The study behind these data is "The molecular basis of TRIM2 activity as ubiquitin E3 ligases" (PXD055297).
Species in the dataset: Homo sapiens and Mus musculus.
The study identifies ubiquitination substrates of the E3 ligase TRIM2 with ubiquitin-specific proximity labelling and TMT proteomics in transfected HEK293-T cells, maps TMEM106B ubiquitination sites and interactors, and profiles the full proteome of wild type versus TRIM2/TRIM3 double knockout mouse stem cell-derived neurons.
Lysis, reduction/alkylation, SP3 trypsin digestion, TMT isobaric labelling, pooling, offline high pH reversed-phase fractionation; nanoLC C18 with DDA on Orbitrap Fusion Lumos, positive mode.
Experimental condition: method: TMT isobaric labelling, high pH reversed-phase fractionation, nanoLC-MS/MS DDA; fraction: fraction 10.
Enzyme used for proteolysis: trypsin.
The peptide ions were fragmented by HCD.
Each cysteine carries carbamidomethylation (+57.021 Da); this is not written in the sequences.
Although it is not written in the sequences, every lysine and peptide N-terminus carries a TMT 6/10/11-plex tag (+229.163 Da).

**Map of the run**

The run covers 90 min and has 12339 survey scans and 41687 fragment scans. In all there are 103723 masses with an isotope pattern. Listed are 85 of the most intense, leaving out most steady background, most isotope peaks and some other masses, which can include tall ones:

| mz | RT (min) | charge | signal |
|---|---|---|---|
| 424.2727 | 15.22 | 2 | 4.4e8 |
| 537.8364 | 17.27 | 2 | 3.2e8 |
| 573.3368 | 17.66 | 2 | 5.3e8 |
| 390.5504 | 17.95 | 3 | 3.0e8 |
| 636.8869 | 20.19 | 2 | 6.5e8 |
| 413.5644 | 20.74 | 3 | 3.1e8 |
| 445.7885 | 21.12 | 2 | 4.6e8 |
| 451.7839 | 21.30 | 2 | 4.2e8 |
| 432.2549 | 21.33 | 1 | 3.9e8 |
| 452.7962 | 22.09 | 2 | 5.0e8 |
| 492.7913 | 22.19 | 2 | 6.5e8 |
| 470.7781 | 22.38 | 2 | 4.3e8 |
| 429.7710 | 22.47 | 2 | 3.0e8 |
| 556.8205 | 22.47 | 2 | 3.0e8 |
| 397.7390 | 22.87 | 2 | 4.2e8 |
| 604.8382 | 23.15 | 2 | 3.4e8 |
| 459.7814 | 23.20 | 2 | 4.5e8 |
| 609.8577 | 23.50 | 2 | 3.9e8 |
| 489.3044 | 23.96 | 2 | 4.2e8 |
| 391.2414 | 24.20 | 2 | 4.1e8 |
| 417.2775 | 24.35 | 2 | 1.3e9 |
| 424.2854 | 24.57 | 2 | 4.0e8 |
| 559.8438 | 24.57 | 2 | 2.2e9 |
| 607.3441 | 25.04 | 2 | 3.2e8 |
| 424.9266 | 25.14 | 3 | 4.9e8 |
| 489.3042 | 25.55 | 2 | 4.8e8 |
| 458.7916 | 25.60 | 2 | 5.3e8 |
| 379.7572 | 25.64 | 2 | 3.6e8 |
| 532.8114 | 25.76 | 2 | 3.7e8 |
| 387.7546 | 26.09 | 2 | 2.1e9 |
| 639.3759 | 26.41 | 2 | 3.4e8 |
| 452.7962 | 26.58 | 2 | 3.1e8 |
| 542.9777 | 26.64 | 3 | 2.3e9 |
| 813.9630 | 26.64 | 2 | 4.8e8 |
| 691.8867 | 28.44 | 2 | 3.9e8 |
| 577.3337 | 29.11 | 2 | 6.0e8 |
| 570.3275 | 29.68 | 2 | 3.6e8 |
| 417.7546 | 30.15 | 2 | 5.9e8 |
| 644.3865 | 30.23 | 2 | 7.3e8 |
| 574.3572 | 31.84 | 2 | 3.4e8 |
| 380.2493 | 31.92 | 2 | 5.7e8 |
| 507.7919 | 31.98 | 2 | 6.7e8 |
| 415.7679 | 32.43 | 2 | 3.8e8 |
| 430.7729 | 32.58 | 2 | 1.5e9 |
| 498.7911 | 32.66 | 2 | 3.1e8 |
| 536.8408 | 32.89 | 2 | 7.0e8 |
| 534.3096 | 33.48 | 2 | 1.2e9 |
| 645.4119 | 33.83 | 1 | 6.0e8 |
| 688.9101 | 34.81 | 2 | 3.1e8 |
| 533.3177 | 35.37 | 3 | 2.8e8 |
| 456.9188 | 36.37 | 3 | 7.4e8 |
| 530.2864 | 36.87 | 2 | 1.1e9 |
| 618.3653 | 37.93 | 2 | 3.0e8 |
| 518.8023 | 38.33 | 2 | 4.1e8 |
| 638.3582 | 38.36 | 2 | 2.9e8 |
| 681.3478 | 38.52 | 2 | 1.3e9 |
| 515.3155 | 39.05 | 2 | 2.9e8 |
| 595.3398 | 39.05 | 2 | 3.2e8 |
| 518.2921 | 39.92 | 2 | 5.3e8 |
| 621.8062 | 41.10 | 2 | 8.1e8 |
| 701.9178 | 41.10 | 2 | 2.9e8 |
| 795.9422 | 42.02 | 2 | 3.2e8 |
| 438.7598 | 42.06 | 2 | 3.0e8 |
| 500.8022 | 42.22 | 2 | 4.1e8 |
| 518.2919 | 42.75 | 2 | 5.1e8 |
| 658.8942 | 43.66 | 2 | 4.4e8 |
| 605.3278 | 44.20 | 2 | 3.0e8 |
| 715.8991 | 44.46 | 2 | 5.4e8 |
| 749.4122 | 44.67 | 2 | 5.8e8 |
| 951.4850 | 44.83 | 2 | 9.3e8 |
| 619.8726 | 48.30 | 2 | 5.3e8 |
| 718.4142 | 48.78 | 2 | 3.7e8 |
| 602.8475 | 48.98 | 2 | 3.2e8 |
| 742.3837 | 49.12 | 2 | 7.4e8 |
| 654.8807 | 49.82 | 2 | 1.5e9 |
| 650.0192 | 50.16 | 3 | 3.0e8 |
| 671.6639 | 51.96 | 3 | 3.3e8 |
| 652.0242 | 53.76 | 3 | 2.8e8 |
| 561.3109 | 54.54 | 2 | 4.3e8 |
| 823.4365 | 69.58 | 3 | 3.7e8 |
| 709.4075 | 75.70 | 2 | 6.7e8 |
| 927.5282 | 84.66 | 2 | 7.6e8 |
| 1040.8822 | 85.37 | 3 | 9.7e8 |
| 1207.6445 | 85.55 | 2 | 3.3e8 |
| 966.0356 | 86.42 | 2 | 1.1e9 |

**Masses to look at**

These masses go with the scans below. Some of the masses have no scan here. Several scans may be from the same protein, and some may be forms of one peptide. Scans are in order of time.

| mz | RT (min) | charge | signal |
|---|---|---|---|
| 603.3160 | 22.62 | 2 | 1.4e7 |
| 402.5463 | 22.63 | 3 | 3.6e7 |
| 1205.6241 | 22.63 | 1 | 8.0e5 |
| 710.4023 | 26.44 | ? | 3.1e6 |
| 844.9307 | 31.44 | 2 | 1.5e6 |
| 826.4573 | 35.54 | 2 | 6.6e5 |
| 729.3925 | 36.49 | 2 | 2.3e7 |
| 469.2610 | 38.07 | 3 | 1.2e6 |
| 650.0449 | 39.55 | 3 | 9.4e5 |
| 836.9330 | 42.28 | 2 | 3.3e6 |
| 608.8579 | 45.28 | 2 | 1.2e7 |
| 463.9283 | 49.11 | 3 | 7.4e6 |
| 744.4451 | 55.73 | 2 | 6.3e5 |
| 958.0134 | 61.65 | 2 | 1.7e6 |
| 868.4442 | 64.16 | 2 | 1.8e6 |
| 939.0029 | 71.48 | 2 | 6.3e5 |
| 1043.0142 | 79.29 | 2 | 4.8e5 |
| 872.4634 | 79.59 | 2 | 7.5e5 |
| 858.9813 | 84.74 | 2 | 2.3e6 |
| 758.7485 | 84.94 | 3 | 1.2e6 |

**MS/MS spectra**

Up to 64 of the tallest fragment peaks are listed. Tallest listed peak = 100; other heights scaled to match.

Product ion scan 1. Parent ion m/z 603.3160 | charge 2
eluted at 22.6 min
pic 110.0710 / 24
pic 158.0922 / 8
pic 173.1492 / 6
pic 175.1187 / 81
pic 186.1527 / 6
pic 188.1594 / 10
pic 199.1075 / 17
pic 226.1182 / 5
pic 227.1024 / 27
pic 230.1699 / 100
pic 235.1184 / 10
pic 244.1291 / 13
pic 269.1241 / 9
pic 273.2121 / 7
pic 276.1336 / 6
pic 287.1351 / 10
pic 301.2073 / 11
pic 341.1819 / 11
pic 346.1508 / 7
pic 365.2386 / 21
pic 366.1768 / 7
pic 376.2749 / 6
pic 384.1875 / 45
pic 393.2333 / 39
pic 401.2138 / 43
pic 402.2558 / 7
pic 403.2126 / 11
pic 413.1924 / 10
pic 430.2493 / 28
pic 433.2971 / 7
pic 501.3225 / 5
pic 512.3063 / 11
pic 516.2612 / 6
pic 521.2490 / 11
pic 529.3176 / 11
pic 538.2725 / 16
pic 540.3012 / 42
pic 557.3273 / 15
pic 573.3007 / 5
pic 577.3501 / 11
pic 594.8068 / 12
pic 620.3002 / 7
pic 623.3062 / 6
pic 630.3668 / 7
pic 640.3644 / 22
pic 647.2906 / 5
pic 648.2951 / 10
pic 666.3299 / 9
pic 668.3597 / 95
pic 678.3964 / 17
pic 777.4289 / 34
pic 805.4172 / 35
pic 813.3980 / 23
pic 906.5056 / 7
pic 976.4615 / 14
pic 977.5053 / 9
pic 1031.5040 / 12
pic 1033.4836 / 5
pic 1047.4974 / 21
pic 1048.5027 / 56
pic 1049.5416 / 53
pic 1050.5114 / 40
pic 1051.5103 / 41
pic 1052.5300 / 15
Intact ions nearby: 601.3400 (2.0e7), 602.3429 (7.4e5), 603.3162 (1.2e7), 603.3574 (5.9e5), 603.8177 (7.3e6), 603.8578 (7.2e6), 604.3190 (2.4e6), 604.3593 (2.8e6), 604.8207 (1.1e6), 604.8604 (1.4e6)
Top candidate: YFQHPER
P(correct): 95%
Competing matches: -
Fragment assignments:
tag ion 230.1699
b3 668.3597
y1 175.1187
y3-NH3 384.1875
y3 401.2138
b2 540.3012
b1 393.2333
b4 805.4172
a4 777.4289
PE internal 227.1024
imm H 110.0710
y6 813.3980
a3 640.3644
a1 365.2386
PE-CO internal 199.1075
y4 538.2725
parent-NH3^2 594.8068
b6 1031.5040
a2 512.3063
b4^2 403.2126
y4-NH3 521.2490
HP internal 235.1184
y2-NH3 287.1351
FQH internal 413.1924
y5 666.3299
y1-NH3 158.0922
b6^2 516.2612
FQ internal 276.1336

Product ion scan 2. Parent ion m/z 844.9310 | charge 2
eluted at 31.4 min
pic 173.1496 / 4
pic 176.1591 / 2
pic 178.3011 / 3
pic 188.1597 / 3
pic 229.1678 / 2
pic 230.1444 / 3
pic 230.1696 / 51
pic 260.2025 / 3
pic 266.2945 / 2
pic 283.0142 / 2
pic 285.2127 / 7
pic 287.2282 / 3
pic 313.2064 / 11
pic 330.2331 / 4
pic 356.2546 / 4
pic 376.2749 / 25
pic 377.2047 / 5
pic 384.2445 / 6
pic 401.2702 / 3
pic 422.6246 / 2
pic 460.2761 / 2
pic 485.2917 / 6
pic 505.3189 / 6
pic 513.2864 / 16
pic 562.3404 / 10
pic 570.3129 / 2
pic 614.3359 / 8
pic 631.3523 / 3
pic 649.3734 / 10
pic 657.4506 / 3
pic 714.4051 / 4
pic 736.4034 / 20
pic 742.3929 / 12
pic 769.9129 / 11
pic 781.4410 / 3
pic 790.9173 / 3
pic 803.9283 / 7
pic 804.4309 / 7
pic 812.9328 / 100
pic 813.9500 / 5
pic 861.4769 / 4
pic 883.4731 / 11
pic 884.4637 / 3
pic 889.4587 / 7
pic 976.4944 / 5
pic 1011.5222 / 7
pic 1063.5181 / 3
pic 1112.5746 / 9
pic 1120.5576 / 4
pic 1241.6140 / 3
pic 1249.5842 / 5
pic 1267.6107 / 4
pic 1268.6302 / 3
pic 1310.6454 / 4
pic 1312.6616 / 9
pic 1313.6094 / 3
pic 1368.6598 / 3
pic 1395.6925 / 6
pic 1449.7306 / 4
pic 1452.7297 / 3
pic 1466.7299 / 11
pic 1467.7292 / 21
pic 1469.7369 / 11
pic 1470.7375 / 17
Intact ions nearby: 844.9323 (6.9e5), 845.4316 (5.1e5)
Top candidate: M[+15.9949]AETQFSSGEK
P(correct): 99%
Competing matches: -
Fragment assignments:
parent-CH4SO^2 812.9328
tag ion 230.1696
y1 376.2749
y5 736.4034
b3-CH4SO 513.2864
b5-CH4SO 742.3929
y6 883.4731
y4 649.3734
y3 562.3404
y8 1112.5746
y10 1312.6616
b4-CH4SO 614.3359
b6-CH4SO 889.4587
y7 1011.5222
y2 505.3189
b2-CH4SO 384.2445
b7-CH4SO 976.4944
b10-CH4SO 1249.5842
b1 377.2047
y9 1241.6140
y4-H2O 631.3523

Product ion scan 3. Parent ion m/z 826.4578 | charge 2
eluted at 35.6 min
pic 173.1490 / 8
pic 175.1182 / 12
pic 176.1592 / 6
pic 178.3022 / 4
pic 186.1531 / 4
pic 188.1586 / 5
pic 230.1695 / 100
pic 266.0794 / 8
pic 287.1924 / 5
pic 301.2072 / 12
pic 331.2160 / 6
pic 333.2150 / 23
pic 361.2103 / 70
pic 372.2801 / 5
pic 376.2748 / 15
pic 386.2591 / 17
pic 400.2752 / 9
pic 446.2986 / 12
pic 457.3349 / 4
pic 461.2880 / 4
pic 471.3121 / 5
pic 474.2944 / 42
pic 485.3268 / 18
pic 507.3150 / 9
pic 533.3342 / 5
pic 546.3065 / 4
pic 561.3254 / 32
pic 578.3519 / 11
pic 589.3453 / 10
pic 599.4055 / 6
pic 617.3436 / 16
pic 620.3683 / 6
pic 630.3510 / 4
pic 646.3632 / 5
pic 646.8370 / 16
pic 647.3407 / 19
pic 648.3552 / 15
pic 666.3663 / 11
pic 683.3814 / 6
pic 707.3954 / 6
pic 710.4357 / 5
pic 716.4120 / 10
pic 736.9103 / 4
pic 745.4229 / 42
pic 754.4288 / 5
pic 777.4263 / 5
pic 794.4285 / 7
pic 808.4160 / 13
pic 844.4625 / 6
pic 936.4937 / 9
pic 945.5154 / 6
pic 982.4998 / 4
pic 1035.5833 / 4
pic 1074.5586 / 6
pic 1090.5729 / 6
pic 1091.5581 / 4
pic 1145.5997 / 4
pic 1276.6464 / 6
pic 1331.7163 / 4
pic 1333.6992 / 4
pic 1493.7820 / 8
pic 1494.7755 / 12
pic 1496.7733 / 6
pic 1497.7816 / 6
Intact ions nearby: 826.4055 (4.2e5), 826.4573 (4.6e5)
Top candidate: TGTGAVQTEAMK
P(correct): 99%
Competing matches: -
Fragment assignments:
tag ion 230.1695
y3-NH3 561.3254
b5 617.3436
y1 376.2748
y3 578.3519
b6 716.4120
a5 589.3453
y6 936.4937
y2 507.3150
b1 331.2160
b7 844.4625
b8 945.5154
y4 707.3954
b9 1074.5586
b11 1276.6464
b4 546.3065
a3 461.2880
b10 1145.5997

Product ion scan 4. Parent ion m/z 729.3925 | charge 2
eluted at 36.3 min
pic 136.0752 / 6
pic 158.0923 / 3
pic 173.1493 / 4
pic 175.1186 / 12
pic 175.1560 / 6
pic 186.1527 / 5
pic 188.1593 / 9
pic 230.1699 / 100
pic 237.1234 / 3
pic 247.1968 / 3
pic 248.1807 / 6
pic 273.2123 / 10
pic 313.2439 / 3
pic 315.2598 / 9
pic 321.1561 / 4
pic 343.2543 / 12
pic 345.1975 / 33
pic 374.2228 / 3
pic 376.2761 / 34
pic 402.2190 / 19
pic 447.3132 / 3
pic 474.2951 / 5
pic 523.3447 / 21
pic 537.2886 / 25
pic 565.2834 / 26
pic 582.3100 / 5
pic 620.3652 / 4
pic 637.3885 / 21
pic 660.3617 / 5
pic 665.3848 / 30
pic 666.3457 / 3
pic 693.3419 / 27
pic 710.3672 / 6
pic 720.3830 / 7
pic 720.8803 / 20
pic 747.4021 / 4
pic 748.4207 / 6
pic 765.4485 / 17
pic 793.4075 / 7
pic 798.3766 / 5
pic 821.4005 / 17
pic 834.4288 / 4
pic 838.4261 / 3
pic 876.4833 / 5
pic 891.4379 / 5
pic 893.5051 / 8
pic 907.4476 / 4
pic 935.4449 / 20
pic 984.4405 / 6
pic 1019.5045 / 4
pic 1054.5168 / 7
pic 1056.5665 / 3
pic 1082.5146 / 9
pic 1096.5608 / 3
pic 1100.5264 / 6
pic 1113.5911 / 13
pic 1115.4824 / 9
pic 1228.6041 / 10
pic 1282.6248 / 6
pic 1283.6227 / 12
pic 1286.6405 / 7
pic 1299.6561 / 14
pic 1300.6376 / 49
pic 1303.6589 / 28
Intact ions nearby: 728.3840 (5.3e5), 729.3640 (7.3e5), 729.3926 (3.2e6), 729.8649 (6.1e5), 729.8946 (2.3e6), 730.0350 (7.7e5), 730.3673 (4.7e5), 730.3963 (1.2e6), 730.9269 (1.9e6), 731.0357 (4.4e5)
Top candidate: DGYQQNFK
P(correct): 99%
Competing matches: -
Fragment assignments:
tag ion 230.1699
y1 376.2761
b1 345.1975
b4 693.3419
b3 565.2834
a3 537.2886
y3 637.3885
y2 523.3447
b6 935.4449
parent-NH3^2 720.8803
b2 402.2190
y4 765.4485
b5 821.4005
y7 1113.5911
b7 1082.5146
y5 893.5051
parent-H2O^2 720.3830
a5 793.4075
a7 1054.5168
y4-NH3 748.4207
imm Y 136.0752
y5-NH3 876.4833
y3-NH3 620.3652
a6 907.4476
y7-NH3 1096.5608
a2 374.2228
y6 1056.5665

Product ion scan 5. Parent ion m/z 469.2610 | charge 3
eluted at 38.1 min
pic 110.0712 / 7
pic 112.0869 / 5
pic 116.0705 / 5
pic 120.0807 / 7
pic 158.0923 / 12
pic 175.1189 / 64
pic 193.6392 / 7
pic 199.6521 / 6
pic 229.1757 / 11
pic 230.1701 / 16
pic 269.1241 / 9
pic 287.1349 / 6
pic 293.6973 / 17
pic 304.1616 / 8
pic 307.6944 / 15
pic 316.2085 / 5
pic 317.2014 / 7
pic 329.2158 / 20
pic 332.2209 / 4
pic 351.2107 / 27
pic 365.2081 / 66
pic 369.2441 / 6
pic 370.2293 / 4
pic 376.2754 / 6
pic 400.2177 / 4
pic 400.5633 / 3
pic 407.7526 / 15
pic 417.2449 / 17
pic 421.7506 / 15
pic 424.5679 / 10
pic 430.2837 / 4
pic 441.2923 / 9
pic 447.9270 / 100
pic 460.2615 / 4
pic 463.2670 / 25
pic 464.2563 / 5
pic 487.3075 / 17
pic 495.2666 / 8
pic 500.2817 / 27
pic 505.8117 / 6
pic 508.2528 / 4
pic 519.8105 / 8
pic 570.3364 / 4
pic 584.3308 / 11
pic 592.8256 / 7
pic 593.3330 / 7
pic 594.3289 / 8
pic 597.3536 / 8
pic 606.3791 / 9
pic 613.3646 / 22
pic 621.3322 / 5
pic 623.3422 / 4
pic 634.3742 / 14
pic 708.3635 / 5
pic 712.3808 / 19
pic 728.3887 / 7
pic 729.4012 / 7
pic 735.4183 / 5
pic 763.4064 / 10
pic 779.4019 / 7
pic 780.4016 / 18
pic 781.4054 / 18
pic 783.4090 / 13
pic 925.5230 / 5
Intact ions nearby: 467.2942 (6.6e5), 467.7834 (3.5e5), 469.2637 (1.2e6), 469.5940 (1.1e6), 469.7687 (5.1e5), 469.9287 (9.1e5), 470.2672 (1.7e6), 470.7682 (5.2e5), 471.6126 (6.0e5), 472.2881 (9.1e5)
Top candidate: RVEDLM[+15.9949]LER
P(correct): 99%
Competing matches: -
Fragment assignments:
parent-CH4SO^3 447.9270
b4^2 365.2081
y1 175.1189
y4-CH4SO 500.2817
y5-CH4SO 613.3646
b4-NH3 712.3808
y3 417.2449
tag ion 230.1701
b5^2 421.7506
b3^2 307.6944
y1-NH3 158.0923
b6^2 495.2666
y2 304.1616
b3-NH3 597.3536
b1^2 193.6392
y6-CH4SO 728.3887
y2-NH3 287.1349
imm R-NH3 112.0869
y3-NH3 400.2177

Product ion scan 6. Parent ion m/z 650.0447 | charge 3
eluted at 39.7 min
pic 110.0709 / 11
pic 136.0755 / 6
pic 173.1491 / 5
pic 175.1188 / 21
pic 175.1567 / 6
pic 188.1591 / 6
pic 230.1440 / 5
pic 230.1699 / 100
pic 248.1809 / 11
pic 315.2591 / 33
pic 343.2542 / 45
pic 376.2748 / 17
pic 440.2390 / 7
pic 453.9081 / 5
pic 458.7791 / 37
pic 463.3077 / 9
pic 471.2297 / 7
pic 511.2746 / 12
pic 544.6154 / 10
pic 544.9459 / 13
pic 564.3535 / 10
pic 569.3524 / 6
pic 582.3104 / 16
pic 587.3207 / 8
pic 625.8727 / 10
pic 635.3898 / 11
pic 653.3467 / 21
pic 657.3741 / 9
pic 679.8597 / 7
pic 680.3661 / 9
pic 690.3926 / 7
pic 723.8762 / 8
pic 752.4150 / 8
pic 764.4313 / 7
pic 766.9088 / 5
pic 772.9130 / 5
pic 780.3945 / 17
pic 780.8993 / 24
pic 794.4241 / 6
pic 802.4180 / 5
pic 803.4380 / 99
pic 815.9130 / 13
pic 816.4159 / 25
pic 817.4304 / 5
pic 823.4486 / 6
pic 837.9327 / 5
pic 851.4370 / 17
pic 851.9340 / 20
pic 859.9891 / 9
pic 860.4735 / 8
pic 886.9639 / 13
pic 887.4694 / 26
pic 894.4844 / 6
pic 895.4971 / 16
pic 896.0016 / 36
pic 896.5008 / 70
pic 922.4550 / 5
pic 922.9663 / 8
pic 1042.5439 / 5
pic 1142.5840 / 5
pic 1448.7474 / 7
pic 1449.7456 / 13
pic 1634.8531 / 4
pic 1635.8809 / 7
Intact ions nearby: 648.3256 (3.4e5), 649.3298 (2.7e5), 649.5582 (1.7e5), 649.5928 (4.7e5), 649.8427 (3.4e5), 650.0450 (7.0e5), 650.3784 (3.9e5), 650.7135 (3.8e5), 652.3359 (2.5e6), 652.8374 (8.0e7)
Top candidate: LPEEKEEATSK
P(correct): 99%
Competing matches: -
Fragment assignments:
tag ion 230.1699
y10^2 803.4380
b1 343.2542
a1 315.2591
y1 376.2748
y4 635.3898
y7^2 625.8727
y3 564.3535
y2 463.3077
b7^2 657.3741
y5 764.4313
y8^2 690.3926
b3 569.3524
y10-H2O^2 794.4241

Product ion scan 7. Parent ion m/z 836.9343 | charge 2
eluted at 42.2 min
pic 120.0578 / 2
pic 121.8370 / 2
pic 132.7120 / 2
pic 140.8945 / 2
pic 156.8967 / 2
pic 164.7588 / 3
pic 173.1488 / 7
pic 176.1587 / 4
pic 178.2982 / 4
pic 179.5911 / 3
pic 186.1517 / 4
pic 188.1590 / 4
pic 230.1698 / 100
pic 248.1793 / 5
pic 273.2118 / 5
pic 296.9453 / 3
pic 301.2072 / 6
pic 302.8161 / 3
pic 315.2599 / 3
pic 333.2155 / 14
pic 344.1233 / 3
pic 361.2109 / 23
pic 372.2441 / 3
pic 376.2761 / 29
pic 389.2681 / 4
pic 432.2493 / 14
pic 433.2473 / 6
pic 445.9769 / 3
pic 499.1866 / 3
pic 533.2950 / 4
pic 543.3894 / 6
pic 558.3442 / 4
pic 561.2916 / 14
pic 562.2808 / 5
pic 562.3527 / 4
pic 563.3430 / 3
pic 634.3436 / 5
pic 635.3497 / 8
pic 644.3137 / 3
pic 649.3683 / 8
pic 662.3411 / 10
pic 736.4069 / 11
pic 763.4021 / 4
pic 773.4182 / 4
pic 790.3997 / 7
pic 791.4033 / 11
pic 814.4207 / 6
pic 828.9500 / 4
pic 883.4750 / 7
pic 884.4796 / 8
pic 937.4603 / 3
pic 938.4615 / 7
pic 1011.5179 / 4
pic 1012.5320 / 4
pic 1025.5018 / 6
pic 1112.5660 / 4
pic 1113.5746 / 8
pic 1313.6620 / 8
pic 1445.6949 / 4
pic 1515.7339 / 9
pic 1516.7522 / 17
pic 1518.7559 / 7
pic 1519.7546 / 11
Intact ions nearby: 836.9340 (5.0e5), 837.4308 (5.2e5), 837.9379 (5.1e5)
Against scan 2, the neutral mass is about 15.99 Da lighter. Shared peaks include scan 2's y1, y4, y5, y6, y7 and y8. Shifted by that mass: that scan's b1 to 361.2109.
Top candidate: MAETQFSSGEK
P(correct): 99%
Competing matches: -
Fragment assignments:
tag ion 230.1698
y1 376.2761
b1 361.2109
b3 561.2916
b2 432.2493
a1 333.2155
y5 736.4069
b4 662.3411
y4 649.3683
b5 790.3997
y6 883.4750
a4 634.3436
a3 533.2950
y8 1112.5660
y7 1011.5179
b6 937.4603

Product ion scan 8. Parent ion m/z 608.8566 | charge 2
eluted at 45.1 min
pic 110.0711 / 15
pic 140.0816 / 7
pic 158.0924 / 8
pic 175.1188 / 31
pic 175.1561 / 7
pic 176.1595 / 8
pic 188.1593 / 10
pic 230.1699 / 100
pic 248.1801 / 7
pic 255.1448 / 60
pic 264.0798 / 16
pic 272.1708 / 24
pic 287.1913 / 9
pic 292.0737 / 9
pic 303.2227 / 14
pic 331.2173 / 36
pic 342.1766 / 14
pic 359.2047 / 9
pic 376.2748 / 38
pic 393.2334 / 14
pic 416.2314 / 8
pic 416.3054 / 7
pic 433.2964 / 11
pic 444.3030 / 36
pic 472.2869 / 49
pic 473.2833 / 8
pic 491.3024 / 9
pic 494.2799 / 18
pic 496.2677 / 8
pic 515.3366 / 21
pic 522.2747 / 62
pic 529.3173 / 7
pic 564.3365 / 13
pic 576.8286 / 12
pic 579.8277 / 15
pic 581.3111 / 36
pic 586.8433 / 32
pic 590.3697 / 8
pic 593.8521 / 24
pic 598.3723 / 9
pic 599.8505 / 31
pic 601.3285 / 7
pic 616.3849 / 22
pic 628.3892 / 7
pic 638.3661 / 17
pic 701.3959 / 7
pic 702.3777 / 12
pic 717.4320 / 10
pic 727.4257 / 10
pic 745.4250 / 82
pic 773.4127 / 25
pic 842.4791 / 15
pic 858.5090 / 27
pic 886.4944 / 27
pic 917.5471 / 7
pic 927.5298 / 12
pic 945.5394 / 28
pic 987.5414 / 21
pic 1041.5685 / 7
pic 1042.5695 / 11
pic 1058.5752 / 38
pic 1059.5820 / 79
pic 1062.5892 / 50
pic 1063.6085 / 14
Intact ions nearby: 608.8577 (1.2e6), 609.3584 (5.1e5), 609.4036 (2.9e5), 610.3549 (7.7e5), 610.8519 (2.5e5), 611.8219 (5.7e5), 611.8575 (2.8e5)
Top candidate: TLATELSPR
P(correct): 99%
Competing matches: -
Fragment assignments:
tag ion 230.1699
b5 745.4250
y2-NH3 255.1448
y4 472.2869
b2 444.3030
b1 331.2173
parent-H2O^2 599.8505
y1 175.1188
b7 945.5394
b6 858.5090
y8 886.4944
y7 773.4127
y2 272.1708
b4 616.3849
b3 515.3366
y3-NH3 342.1766
a1 303.2227
y6 702.3777
b7-H2O 927.5298
a5 717.4320
b5-H2O 727.4257
y3 359.2047
b4-H2O 598.3723
y1-NH3 158.0924
y5 601.3285
a2 416.3054
a7 917.5471

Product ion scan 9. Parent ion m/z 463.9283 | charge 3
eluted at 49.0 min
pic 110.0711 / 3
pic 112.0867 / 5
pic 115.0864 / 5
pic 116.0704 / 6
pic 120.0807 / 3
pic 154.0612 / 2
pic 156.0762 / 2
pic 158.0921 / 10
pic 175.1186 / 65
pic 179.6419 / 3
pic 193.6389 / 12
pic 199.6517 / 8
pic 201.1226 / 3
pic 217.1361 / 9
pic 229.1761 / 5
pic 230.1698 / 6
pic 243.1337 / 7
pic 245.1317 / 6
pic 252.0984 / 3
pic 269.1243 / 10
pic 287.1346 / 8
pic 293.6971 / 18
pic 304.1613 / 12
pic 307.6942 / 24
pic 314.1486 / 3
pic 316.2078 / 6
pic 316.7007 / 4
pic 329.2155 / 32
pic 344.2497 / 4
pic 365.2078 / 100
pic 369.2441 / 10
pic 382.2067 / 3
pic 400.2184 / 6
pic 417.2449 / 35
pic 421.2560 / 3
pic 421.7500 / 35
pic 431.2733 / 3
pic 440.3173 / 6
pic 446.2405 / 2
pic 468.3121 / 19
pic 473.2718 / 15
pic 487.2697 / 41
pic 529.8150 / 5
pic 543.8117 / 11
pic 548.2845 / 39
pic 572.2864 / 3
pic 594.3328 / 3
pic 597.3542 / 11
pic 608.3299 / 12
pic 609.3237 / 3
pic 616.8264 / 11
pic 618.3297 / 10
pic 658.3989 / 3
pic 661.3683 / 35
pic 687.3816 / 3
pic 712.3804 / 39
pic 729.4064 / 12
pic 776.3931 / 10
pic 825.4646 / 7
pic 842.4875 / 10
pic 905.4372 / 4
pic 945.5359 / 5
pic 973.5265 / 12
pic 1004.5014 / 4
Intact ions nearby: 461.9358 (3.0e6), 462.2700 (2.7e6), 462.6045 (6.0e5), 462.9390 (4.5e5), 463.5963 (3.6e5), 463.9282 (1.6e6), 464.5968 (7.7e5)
Against scan 5, this peptide measures about 16.00 Da lighter. The peaks in common include that scan's b1^2, b3^2, b4^2, b5^2, y1, y2 and y3. Shifted by that mass, divided by the ion's charge: scan 5's b6^2 to 487.2697.
Top candidate: RVEDLMLER
P(correct): 99%
Competing matches: -
Fragment assignments:
b4^2 365.2078
y1 175.1186
b6^2 487.2697
y4 548.2845
b4-NH3 712.3804
y5 661.3683
y3 417.2449
b5^2 421.7500
b3^2 307.6942
b2-NH3 468.3121
b1^2 193.6389
b8^2 608.3299
b6 973.5265
y2 304.1613
b4 729.4064
b3-NH3 597.3542
b7^2 543.8117
y6 776.3931
y1-NH3 158.0921
b5 842.4875
LM-CO internal 217.1361
y2-NH3 287.1346
b5-NH3 825.4646
LE internal 243.1337
LM internal 245.1317
y3-NH3 400.2184
tag ion 230.1698
imm R-NH3 112.0867
a6 945.5359
y7 905.4372
y8 1004.5014

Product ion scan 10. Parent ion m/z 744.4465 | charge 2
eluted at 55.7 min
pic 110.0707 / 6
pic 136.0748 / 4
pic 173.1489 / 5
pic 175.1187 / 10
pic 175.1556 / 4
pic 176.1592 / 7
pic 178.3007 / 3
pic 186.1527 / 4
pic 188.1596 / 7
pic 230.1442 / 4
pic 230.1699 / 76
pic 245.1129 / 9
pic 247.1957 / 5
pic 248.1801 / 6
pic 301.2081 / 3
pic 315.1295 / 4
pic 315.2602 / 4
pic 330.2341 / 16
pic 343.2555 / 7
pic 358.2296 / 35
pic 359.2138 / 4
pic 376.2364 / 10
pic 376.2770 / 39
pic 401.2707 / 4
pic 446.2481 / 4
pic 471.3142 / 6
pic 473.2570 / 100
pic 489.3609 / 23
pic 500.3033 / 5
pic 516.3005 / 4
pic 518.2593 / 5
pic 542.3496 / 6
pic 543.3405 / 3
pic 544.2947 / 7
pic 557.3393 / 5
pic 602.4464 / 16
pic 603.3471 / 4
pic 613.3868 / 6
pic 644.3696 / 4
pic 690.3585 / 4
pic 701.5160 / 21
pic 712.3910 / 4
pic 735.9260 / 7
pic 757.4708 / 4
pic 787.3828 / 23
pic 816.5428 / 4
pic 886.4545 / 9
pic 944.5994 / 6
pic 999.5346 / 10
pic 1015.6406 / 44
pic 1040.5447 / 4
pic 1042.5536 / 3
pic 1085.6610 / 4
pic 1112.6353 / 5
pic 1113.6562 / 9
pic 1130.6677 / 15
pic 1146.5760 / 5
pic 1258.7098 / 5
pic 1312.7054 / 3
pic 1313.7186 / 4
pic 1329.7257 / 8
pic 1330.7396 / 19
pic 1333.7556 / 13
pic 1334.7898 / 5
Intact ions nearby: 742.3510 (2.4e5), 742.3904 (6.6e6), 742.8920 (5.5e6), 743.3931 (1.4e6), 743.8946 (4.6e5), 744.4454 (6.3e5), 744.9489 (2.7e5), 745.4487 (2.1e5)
Top candidate: QN[+0.9840]AQDVLLK
P(correct): 99%
Competing matches: -
Fragment assignments:
b2 473.2570
tag ion 230.1699
y7 1015.6406
y1 376.2770
b1 358.2296
y2 489.3609
b5 787.3828
y4 701.5160
y3 602.4464
a1 330.2341
y8 1130.6677
b7 999.5346
b6 886.4545
b3 544.2947
y6 944.5994
y5 816.5428
N[+0.9840]AQ internal 315.1295
a3 516.3005

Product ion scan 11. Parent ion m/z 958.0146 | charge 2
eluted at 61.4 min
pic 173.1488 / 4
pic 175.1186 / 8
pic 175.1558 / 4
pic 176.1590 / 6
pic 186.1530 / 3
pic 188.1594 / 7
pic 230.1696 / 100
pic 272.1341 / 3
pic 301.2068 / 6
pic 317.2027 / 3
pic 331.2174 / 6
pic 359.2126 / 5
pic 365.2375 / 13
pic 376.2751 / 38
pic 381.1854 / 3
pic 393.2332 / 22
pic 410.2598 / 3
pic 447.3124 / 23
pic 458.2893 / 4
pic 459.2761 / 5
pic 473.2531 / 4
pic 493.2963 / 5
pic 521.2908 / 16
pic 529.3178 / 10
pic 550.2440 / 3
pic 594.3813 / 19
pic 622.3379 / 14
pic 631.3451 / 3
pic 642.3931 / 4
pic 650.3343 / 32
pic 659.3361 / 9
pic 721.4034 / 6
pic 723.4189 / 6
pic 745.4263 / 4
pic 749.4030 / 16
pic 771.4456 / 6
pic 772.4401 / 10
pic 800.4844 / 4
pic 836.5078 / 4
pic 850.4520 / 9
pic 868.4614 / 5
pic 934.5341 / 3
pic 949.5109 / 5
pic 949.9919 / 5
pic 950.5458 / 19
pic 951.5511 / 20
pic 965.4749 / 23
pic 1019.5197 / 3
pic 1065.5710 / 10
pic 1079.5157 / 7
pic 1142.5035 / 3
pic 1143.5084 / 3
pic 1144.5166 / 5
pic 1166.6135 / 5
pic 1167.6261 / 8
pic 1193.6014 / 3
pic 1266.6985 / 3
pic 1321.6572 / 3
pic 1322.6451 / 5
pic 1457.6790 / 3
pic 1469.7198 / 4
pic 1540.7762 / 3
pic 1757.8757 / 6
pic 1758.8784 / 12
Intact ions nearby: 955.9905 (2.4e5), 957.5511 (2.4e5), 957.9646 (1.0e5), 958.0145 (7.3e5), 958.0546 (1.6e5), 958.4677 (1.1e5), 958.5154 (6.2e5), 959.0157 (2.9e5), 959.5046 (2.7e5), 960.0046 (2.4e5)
Top candidate: YQEVTN[+0.9840]NLEFAK
P(correct): 99%
Competing matches: -
Fragment assignments:
tag ion 230.1696
y1 376.2751
b3 650.3343
y2 447.3124
b6 965.4749
b1 393.2332
y6 13C 951.5511
y3 594.3813
y6 950.5458
b4 749.4030
b2 521.2908
a3 622.3379
a1 365.2375
y7 1065.5710
b5 850.4520
b7 1079.5157
y4 723.4189
a4 721.4034
a2 493.2963
y8 1166.6135
y5 836.5078
b9 1321.6572

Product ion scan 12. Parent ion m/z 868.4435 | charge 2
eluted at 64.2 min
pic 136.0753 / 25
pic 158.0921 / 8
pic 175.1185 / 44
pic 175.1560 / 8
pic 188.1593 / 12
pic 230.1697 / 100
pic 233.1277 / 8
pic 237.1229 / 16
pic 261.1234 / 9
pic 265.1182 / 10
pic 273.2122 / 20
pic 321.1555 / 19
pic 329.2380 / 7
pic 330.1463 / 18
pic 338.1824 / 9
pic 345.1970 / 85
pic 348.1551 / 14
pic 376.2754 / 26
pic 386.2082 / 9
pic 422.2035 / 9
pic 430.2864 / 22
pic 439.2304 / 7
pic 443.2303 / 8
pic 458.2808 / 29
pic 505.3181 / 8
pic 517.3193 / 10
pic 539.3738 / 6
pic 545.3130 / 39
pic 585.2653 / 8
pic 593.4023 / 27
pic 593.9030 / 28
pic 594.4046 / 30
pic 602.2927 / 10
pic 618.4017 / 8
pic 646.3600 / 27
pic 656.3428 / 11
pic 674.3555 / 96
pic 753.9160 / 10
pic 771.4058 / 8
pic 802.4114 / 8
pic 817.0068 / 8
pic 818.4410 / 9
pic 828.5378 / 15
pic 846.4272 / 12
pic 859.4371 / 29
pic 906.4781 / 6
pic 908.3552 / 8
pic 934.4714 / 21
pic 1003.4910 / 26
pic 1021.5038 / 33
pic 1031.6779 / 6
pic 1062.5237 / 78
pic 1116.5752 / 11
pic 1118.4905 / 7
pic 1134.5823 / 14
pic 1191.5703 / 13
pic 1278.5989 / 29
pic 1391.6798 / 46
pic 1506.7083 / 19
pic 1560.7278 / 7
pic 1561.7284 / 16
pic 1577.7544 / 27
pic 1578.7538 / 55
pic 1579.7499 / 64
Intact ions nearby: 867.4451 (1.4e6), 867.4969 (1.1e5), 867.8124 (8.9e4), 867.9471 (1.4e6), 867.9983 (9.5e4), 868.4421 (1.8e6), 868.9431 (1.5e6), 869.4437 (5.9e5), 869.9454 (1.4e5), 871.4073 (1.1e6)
Top candidate: DLSEPYSIYTYR
P(correct): 99%
Competing matches: -
Fragment assignments:
tag ion 230.1697
b4 674.3555
b1 345.1970
y8 1062.5237
y11 1391.6798
y1 175.1185
b3 545.3130
b7 1021.5038
b2 458.2808
y10 1278.5989
parent-H2O^2 859.4371
a4 646.3600
b7-H2O 1003.4910
imm Y 136.0753
a2 430.2864
b6 934.4714
y2-NH3 321.1555
PYS-H2O internal 330.1463
YT-CO internal 237.1229
PYS internal 348.1551
b8 1134.5823
y9 1191.5703
b4-H2O 656.3428
b8-H2O 1116.5752
YT internal 265.1182
a3 517.3193
y4 602.2927
PY internal 261.1234
y3-NH3 422.2035
y2 338.1824
y4-NH3 585.2653
PY-CO internal 233.1277
y6 802.4114
y1-NH3 158.0921
b5 771.4058
y3 439.2304
a6 906.4781

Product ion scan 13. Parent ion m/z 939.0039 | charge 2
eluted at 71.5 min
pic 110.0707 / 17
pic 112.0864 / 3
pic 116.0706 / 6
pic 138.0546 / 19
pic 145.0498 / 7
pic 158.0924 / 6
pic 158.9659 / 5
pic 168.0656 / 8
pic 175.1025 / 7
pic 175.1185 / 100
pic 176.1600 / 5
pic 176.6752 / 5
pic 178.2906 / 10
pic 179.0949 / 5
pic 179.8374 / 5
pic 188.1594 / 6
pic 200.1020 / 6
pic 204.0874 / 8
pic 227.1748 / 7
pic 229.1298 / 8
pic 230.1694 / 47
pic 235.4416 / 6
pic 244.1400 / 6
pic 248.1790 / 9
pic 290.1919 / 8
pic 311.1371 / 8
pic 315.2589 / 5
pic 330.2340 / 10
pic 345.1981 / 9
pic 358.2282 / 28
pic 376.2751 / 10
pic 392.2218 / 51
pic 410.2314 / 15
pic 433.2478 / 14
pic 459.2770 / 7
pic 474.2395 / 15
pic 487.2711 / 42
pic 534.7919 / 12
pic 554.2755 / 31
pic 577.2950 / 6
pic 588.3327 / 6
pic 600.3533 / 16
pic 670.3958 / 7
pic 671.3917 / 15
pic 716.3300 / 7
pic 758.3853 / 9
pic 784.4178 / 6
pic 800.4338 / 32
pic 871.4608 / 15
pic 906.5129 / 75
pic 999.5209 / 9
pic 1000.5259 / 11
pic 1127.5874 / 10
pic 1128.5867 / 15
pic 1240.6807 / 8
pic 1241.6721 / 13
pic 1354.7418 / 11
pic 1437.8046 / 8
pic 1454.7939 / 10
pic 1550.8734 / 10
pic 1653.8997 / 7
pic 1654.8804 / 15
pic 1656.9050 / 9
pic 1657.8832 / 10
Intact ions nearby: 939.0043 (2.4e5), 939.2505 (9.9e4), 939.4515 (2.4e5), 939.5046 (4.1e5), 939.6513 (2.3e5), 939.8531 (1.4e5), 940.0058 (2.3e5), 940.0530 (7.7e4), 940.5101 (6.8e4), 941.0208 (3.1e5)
Top candidate: not identified

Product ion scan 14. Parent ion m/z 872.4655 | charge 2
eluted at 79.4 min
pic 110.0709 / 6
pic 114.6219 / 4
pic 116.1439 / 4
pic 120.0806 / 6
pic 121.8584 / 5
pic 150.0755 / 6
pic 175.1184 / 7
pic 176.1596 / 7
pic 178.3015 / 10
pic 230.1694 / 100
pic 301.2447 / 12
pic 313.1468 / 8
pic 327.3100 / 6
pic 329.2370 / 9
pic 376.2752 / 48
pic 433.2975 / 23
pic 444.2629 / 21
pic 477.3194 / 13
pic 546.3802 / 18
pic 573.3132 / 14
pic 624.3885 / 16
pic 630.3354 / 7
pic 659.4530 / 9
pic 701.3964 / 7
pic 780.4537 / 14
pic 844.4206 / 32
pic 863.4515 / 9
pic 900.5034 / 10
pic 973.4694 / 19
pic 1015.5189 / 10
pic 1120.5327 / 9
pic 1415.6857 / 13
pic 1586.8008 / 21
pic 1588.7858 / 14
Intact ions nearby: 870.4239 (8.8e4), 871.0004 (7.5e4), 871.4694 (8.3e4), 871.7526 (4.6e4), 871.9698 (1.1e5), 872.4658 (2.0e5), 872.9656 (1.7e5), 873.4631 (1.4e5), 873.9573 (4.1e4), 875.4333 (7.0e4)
Top candidate: VDEGVDEFFTK
P(correct): 99%
Competing matches: -
Fragment assignments:
tag ion 230.1694
y1 376.2752
b6 844.4206
b2 444.2629
b7 973.4694
y3 624.3885
b3 573.3132
y10 1415.6857
y2 477.3194
a1 301.2447
y5 900.5034
y6 1015.5189
parent-H2O^2 863.4515
b8 1120.5327
b1 329.2370
b4 630.3354
imm F 120.0806

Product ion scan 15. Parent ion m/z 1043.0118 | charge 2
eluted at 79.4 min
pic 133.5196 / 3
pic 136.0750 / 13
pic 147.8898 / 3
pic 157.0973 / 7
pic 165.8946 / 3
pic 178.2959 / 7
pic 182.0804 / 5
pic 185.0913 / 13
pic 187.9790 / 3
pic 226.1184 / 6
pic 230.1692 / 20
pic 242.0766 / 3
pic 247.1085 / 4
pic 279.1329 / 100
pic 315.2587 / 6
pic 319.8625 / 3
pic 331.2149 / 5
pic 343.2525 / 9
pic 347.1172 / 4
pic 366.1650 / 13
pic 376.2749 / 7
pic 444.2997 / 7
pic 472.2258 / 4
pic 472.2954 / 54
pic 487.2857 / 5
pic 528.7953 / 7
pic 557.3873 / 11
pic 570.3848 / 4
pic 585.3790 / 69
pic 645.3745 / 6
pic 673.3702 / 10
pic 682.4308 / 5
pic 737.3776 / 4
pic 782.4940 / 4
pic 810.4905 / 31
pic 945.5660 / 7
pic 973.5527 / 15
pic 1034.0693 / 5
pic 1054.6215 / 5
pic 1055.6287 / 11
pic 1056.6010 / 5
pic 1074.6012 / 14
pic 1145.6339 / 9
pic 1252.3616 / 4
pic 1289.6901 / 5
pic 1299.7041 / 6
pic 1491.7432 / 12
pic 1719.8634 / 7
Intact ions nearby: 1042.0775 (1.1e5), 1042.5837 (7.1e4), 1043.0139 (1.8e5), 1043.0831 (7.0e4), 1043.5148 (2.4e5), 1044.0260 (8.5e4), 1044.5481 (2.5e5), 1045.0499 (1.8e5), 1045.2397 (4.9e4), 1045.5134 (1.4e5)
Top candidate: LELPQYTASGSDVESPY
P(correct): 99%
Competing matches: -
Fragment assignments:
y2 279.1329
b3 585.3790
b2 472.2954
b5 810.4905
tag ion 230.1692
b6 973.5527
b7 1074.6012
SP internal 185.0913
y3 366.1650
imm Y 136.0750
b12 1491.7432
a3 557.3873
b8 1145.6339
b1 343.2525
a2 444.2997
b14 1719.8634
SP-CO internal 157.0973
a1 315.2587
PQ internal 226.1184
b4 682.4308
y1 182.0804
b10 1289.6901
a5 782.4940
SGSD internal 347.1172

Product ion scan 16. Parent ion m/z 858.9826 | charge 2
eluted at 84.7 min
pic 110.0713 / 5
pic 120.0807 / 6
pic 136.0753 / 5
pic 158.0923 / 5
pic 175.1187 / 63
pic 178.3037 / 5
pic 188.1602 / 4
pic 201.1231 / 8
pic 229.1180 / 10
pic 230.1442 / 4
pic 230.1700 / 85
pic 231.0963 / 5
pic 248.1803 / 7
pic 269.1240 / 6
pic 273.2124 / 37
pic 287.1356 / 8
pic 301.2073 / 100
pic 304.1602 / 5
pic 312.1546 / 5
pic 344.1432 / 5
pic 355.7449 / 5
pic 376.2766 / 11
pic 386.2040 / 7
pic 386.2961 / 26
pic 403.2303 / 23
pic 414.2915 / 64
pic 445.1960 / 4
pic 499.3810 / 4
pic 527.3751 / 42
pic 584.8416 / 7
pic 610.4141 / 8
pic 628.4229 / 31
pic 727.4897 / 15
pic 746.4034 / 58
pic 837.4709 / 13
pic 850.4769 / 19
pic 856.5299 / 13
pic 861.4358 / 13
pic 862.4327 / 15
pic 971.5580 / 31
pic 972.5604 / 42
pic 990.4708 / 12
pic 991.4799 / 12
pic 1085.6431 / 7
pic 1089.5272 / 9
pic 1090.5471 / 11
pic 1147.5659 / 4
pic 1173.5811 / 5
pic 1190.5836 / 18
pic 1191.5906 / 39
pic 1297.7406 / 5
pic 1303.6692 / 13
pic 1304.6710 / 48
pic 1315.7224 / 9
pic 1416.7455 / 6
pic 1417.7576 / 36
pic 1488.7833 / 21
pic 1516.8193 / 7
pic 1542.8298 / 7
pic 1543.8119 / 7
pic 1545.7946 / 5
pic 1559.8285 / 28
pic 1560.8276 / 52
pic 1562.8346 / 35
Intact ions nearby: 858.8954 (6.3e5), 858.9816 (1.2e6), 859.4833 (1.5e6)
Top candidate: AILTVEDLTEVER
P(correct): 99%
Competing matches: -
Fragment assignments:
b1 301.2073
tag ion 230.1700
b2 414.2915
y1 175.1187
y6 746.4034
b3 527.3751
a1 273.2124
b4 628.4229
b7 971.5580
a2 386.2961
y3 403.2303
parent-NH3^2 850.4769
y10 1190.5836
b5 727.4897
b6 856.5299
y11 1303.6692
y7 861.4358
y8 13C 991.4799
y8 990.4708
VE internal 229.1180
y9 1089.5272
y2-NH3 287.1356
b4-H2O 610.4141
TV internal 201.1231
y3-NH3 386.2040
b12 1542.8298
y12 1416.7455
VED internal 344.1432
TE internal 231.0963
y2 304.1602
y1-NH3 158.0923
a3 499.3810

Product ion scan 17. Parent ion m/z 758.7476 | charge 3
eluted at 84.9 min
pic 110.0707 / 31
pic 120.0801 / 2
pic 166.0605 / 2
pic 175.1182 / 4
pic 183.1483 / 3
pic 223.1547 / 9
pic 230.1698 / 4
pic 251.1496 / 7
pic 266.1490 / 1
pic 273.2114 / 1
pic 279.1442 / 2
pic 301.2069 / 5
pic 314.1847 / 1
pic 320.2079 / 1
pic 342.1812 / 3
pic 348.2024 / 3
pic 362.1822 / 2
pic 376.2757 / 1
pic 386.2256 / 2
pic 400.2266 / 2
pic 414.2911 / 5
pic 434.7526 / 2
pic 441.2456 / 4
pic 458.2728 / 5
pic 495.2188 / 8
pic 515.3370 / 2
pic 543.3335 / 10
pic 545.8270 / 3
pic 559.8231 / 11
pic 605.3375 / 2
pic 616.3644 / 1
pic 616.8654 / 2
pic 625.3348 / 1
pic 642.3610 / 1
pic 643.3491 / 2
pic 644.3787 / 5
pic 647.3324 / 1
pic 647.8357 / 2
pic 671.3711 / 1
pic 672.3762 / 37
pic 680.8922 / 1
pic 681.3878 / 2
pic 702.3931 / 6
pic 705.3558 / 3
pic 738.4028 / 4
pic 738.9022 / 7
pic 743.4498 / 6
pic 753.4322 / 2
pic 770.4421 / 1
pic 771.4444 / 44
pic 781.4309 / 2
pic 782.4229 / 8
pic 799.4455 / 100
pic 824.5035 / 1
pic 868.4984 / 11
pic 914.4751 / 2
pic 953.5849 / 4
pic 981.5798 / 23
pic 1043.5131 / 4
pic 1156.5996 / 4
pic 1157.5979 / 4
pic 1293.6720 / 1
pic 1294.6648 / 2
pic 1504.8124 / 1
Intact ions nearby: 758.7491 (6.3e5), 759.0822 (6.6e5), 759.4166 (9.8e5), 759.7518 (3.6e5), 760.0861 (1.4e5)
Top candidate: ALEEVPIHIEDPPFPSVR
P(correct): 99%
Competing matches: -
Fragment assignments:
y7 799.4455
b5 771.4444
b4 672.3762
imm H 110.0707
b7 981.5798
b6 868.4984
b8^2 559.8231
b3 543.3335
IH-CO internal 223.1547
HIED internal 495.2188
y7-NH3 782.4229
IH internal 251.1496
b11^2 13C 738.9022
y6 702.3931
a5 743.4498
a4 644.3787
y4 458.2728
b2 414.2911
b1 301.2069
y1 175.1182
tag ion 230.1698
y9 1043.5131
y4-NH3 441.2456
y10 13C 1157.5979
b11^2 738.4028
a7 953.5849
y10 1156.5996
PIH internal 348.2024
PIHIED internal 705.3558
PPF internal 342.1812
y7-H2O 781.4309
imm F 120.0801
y7^2 400.2266
b10^2 13C 681.3878
y8 914.4751
b5-H2O 753.4322
y5 605.3375
a3 515.3370
y11^2 13C 647.8357
b9^2 13C 616.8654
PPFPSV internal 625.3348
b10^2 680.8922
y11^2 647.3324
a1 273.2114
b9^2 616.3644

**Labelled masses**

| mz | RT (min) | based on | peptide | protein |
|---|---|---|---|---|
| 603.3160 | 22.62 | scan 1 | YFQHPER | Lamb1 |
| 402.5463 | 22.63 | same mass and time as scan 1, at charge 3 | YFQHPER | Lamb1 |
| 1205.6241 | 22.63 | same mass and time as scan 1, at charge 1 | YFQHPER | Lamb1 |
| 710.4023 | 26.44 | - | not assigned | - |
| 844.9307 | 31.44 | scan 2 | M[+15.9949]AETQFSSGEK | Caprin1 |
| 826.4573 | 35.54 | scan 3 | TGTGAVQTEAMK | Caprin1 |
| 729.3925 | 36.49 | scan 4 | DGYQQNFK | Caprin1 |
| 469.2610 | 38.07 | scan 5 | RVEDLM[+15.9949]LER | Lamb1 |
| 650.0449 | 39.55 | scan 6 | LPEEKEEATSK | Heatr1 |
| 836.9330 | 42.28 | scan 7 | MAETQFSSGEK | Caprin1 |
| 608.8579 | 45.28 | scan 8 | TLATELSPR | Heatr1 |
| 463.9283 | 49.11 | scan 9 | RVEDLMLER | Lamb1 |
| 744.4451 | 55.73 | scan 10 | QN[+0.9840]AQDVLLK | Lamb1 |
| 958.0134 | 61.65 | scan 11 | YQEVTN[+0.9840]NLEFAK | Caprin1 |
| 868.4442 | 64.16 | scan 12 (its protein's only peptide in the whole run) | DLSEPYSIYTYR | Naa30 (rests on one peptide) |
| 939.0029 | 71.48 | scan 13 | not assigned | - |
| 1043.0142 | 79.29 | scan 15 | LELPQYTASGSDVESPY | Lamb1 |
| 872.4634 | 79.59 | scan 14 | VDEGVDEFFTK | Carmil1 |
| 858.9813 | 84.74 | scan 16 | AILTVEDLTEVER | Carmil1 |
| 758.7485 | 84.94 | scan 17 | ALEEVPIHIEDPPFPSVR | Carmil1 |

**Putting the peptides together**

- Scans 1, 5, 9, 10 and 15: 4 peptides of Laminin subunit beta-1 (Lamb1, P02469). These scans cover residues 381-387, 682-698, 1355-1363 and 1477-1485 of its 1786 residues.
- Scans 2, 3, 4, 7 and 11: 4 peptides of Caprin-1 (Caprin1, Q60865). These scans cover residues 42-53, 97-108, 298-308 and 666-673 of its 707 residues.
- Scans 6 and 8: 2 peptides of HEAT repeat-containing protein 1 (Heatr1, G3X9B1). These scans cover residues 1473-1483 and 1811-1819 of its 2143 residues.
- Scans 14, 16 and 17: 3 peptides of F-actin-uncapping protein LRRC16A (Carmil1, Q6EDY6). These scans cover residues 898-910, 949-966 and 1026-1036 of its 1374 residues.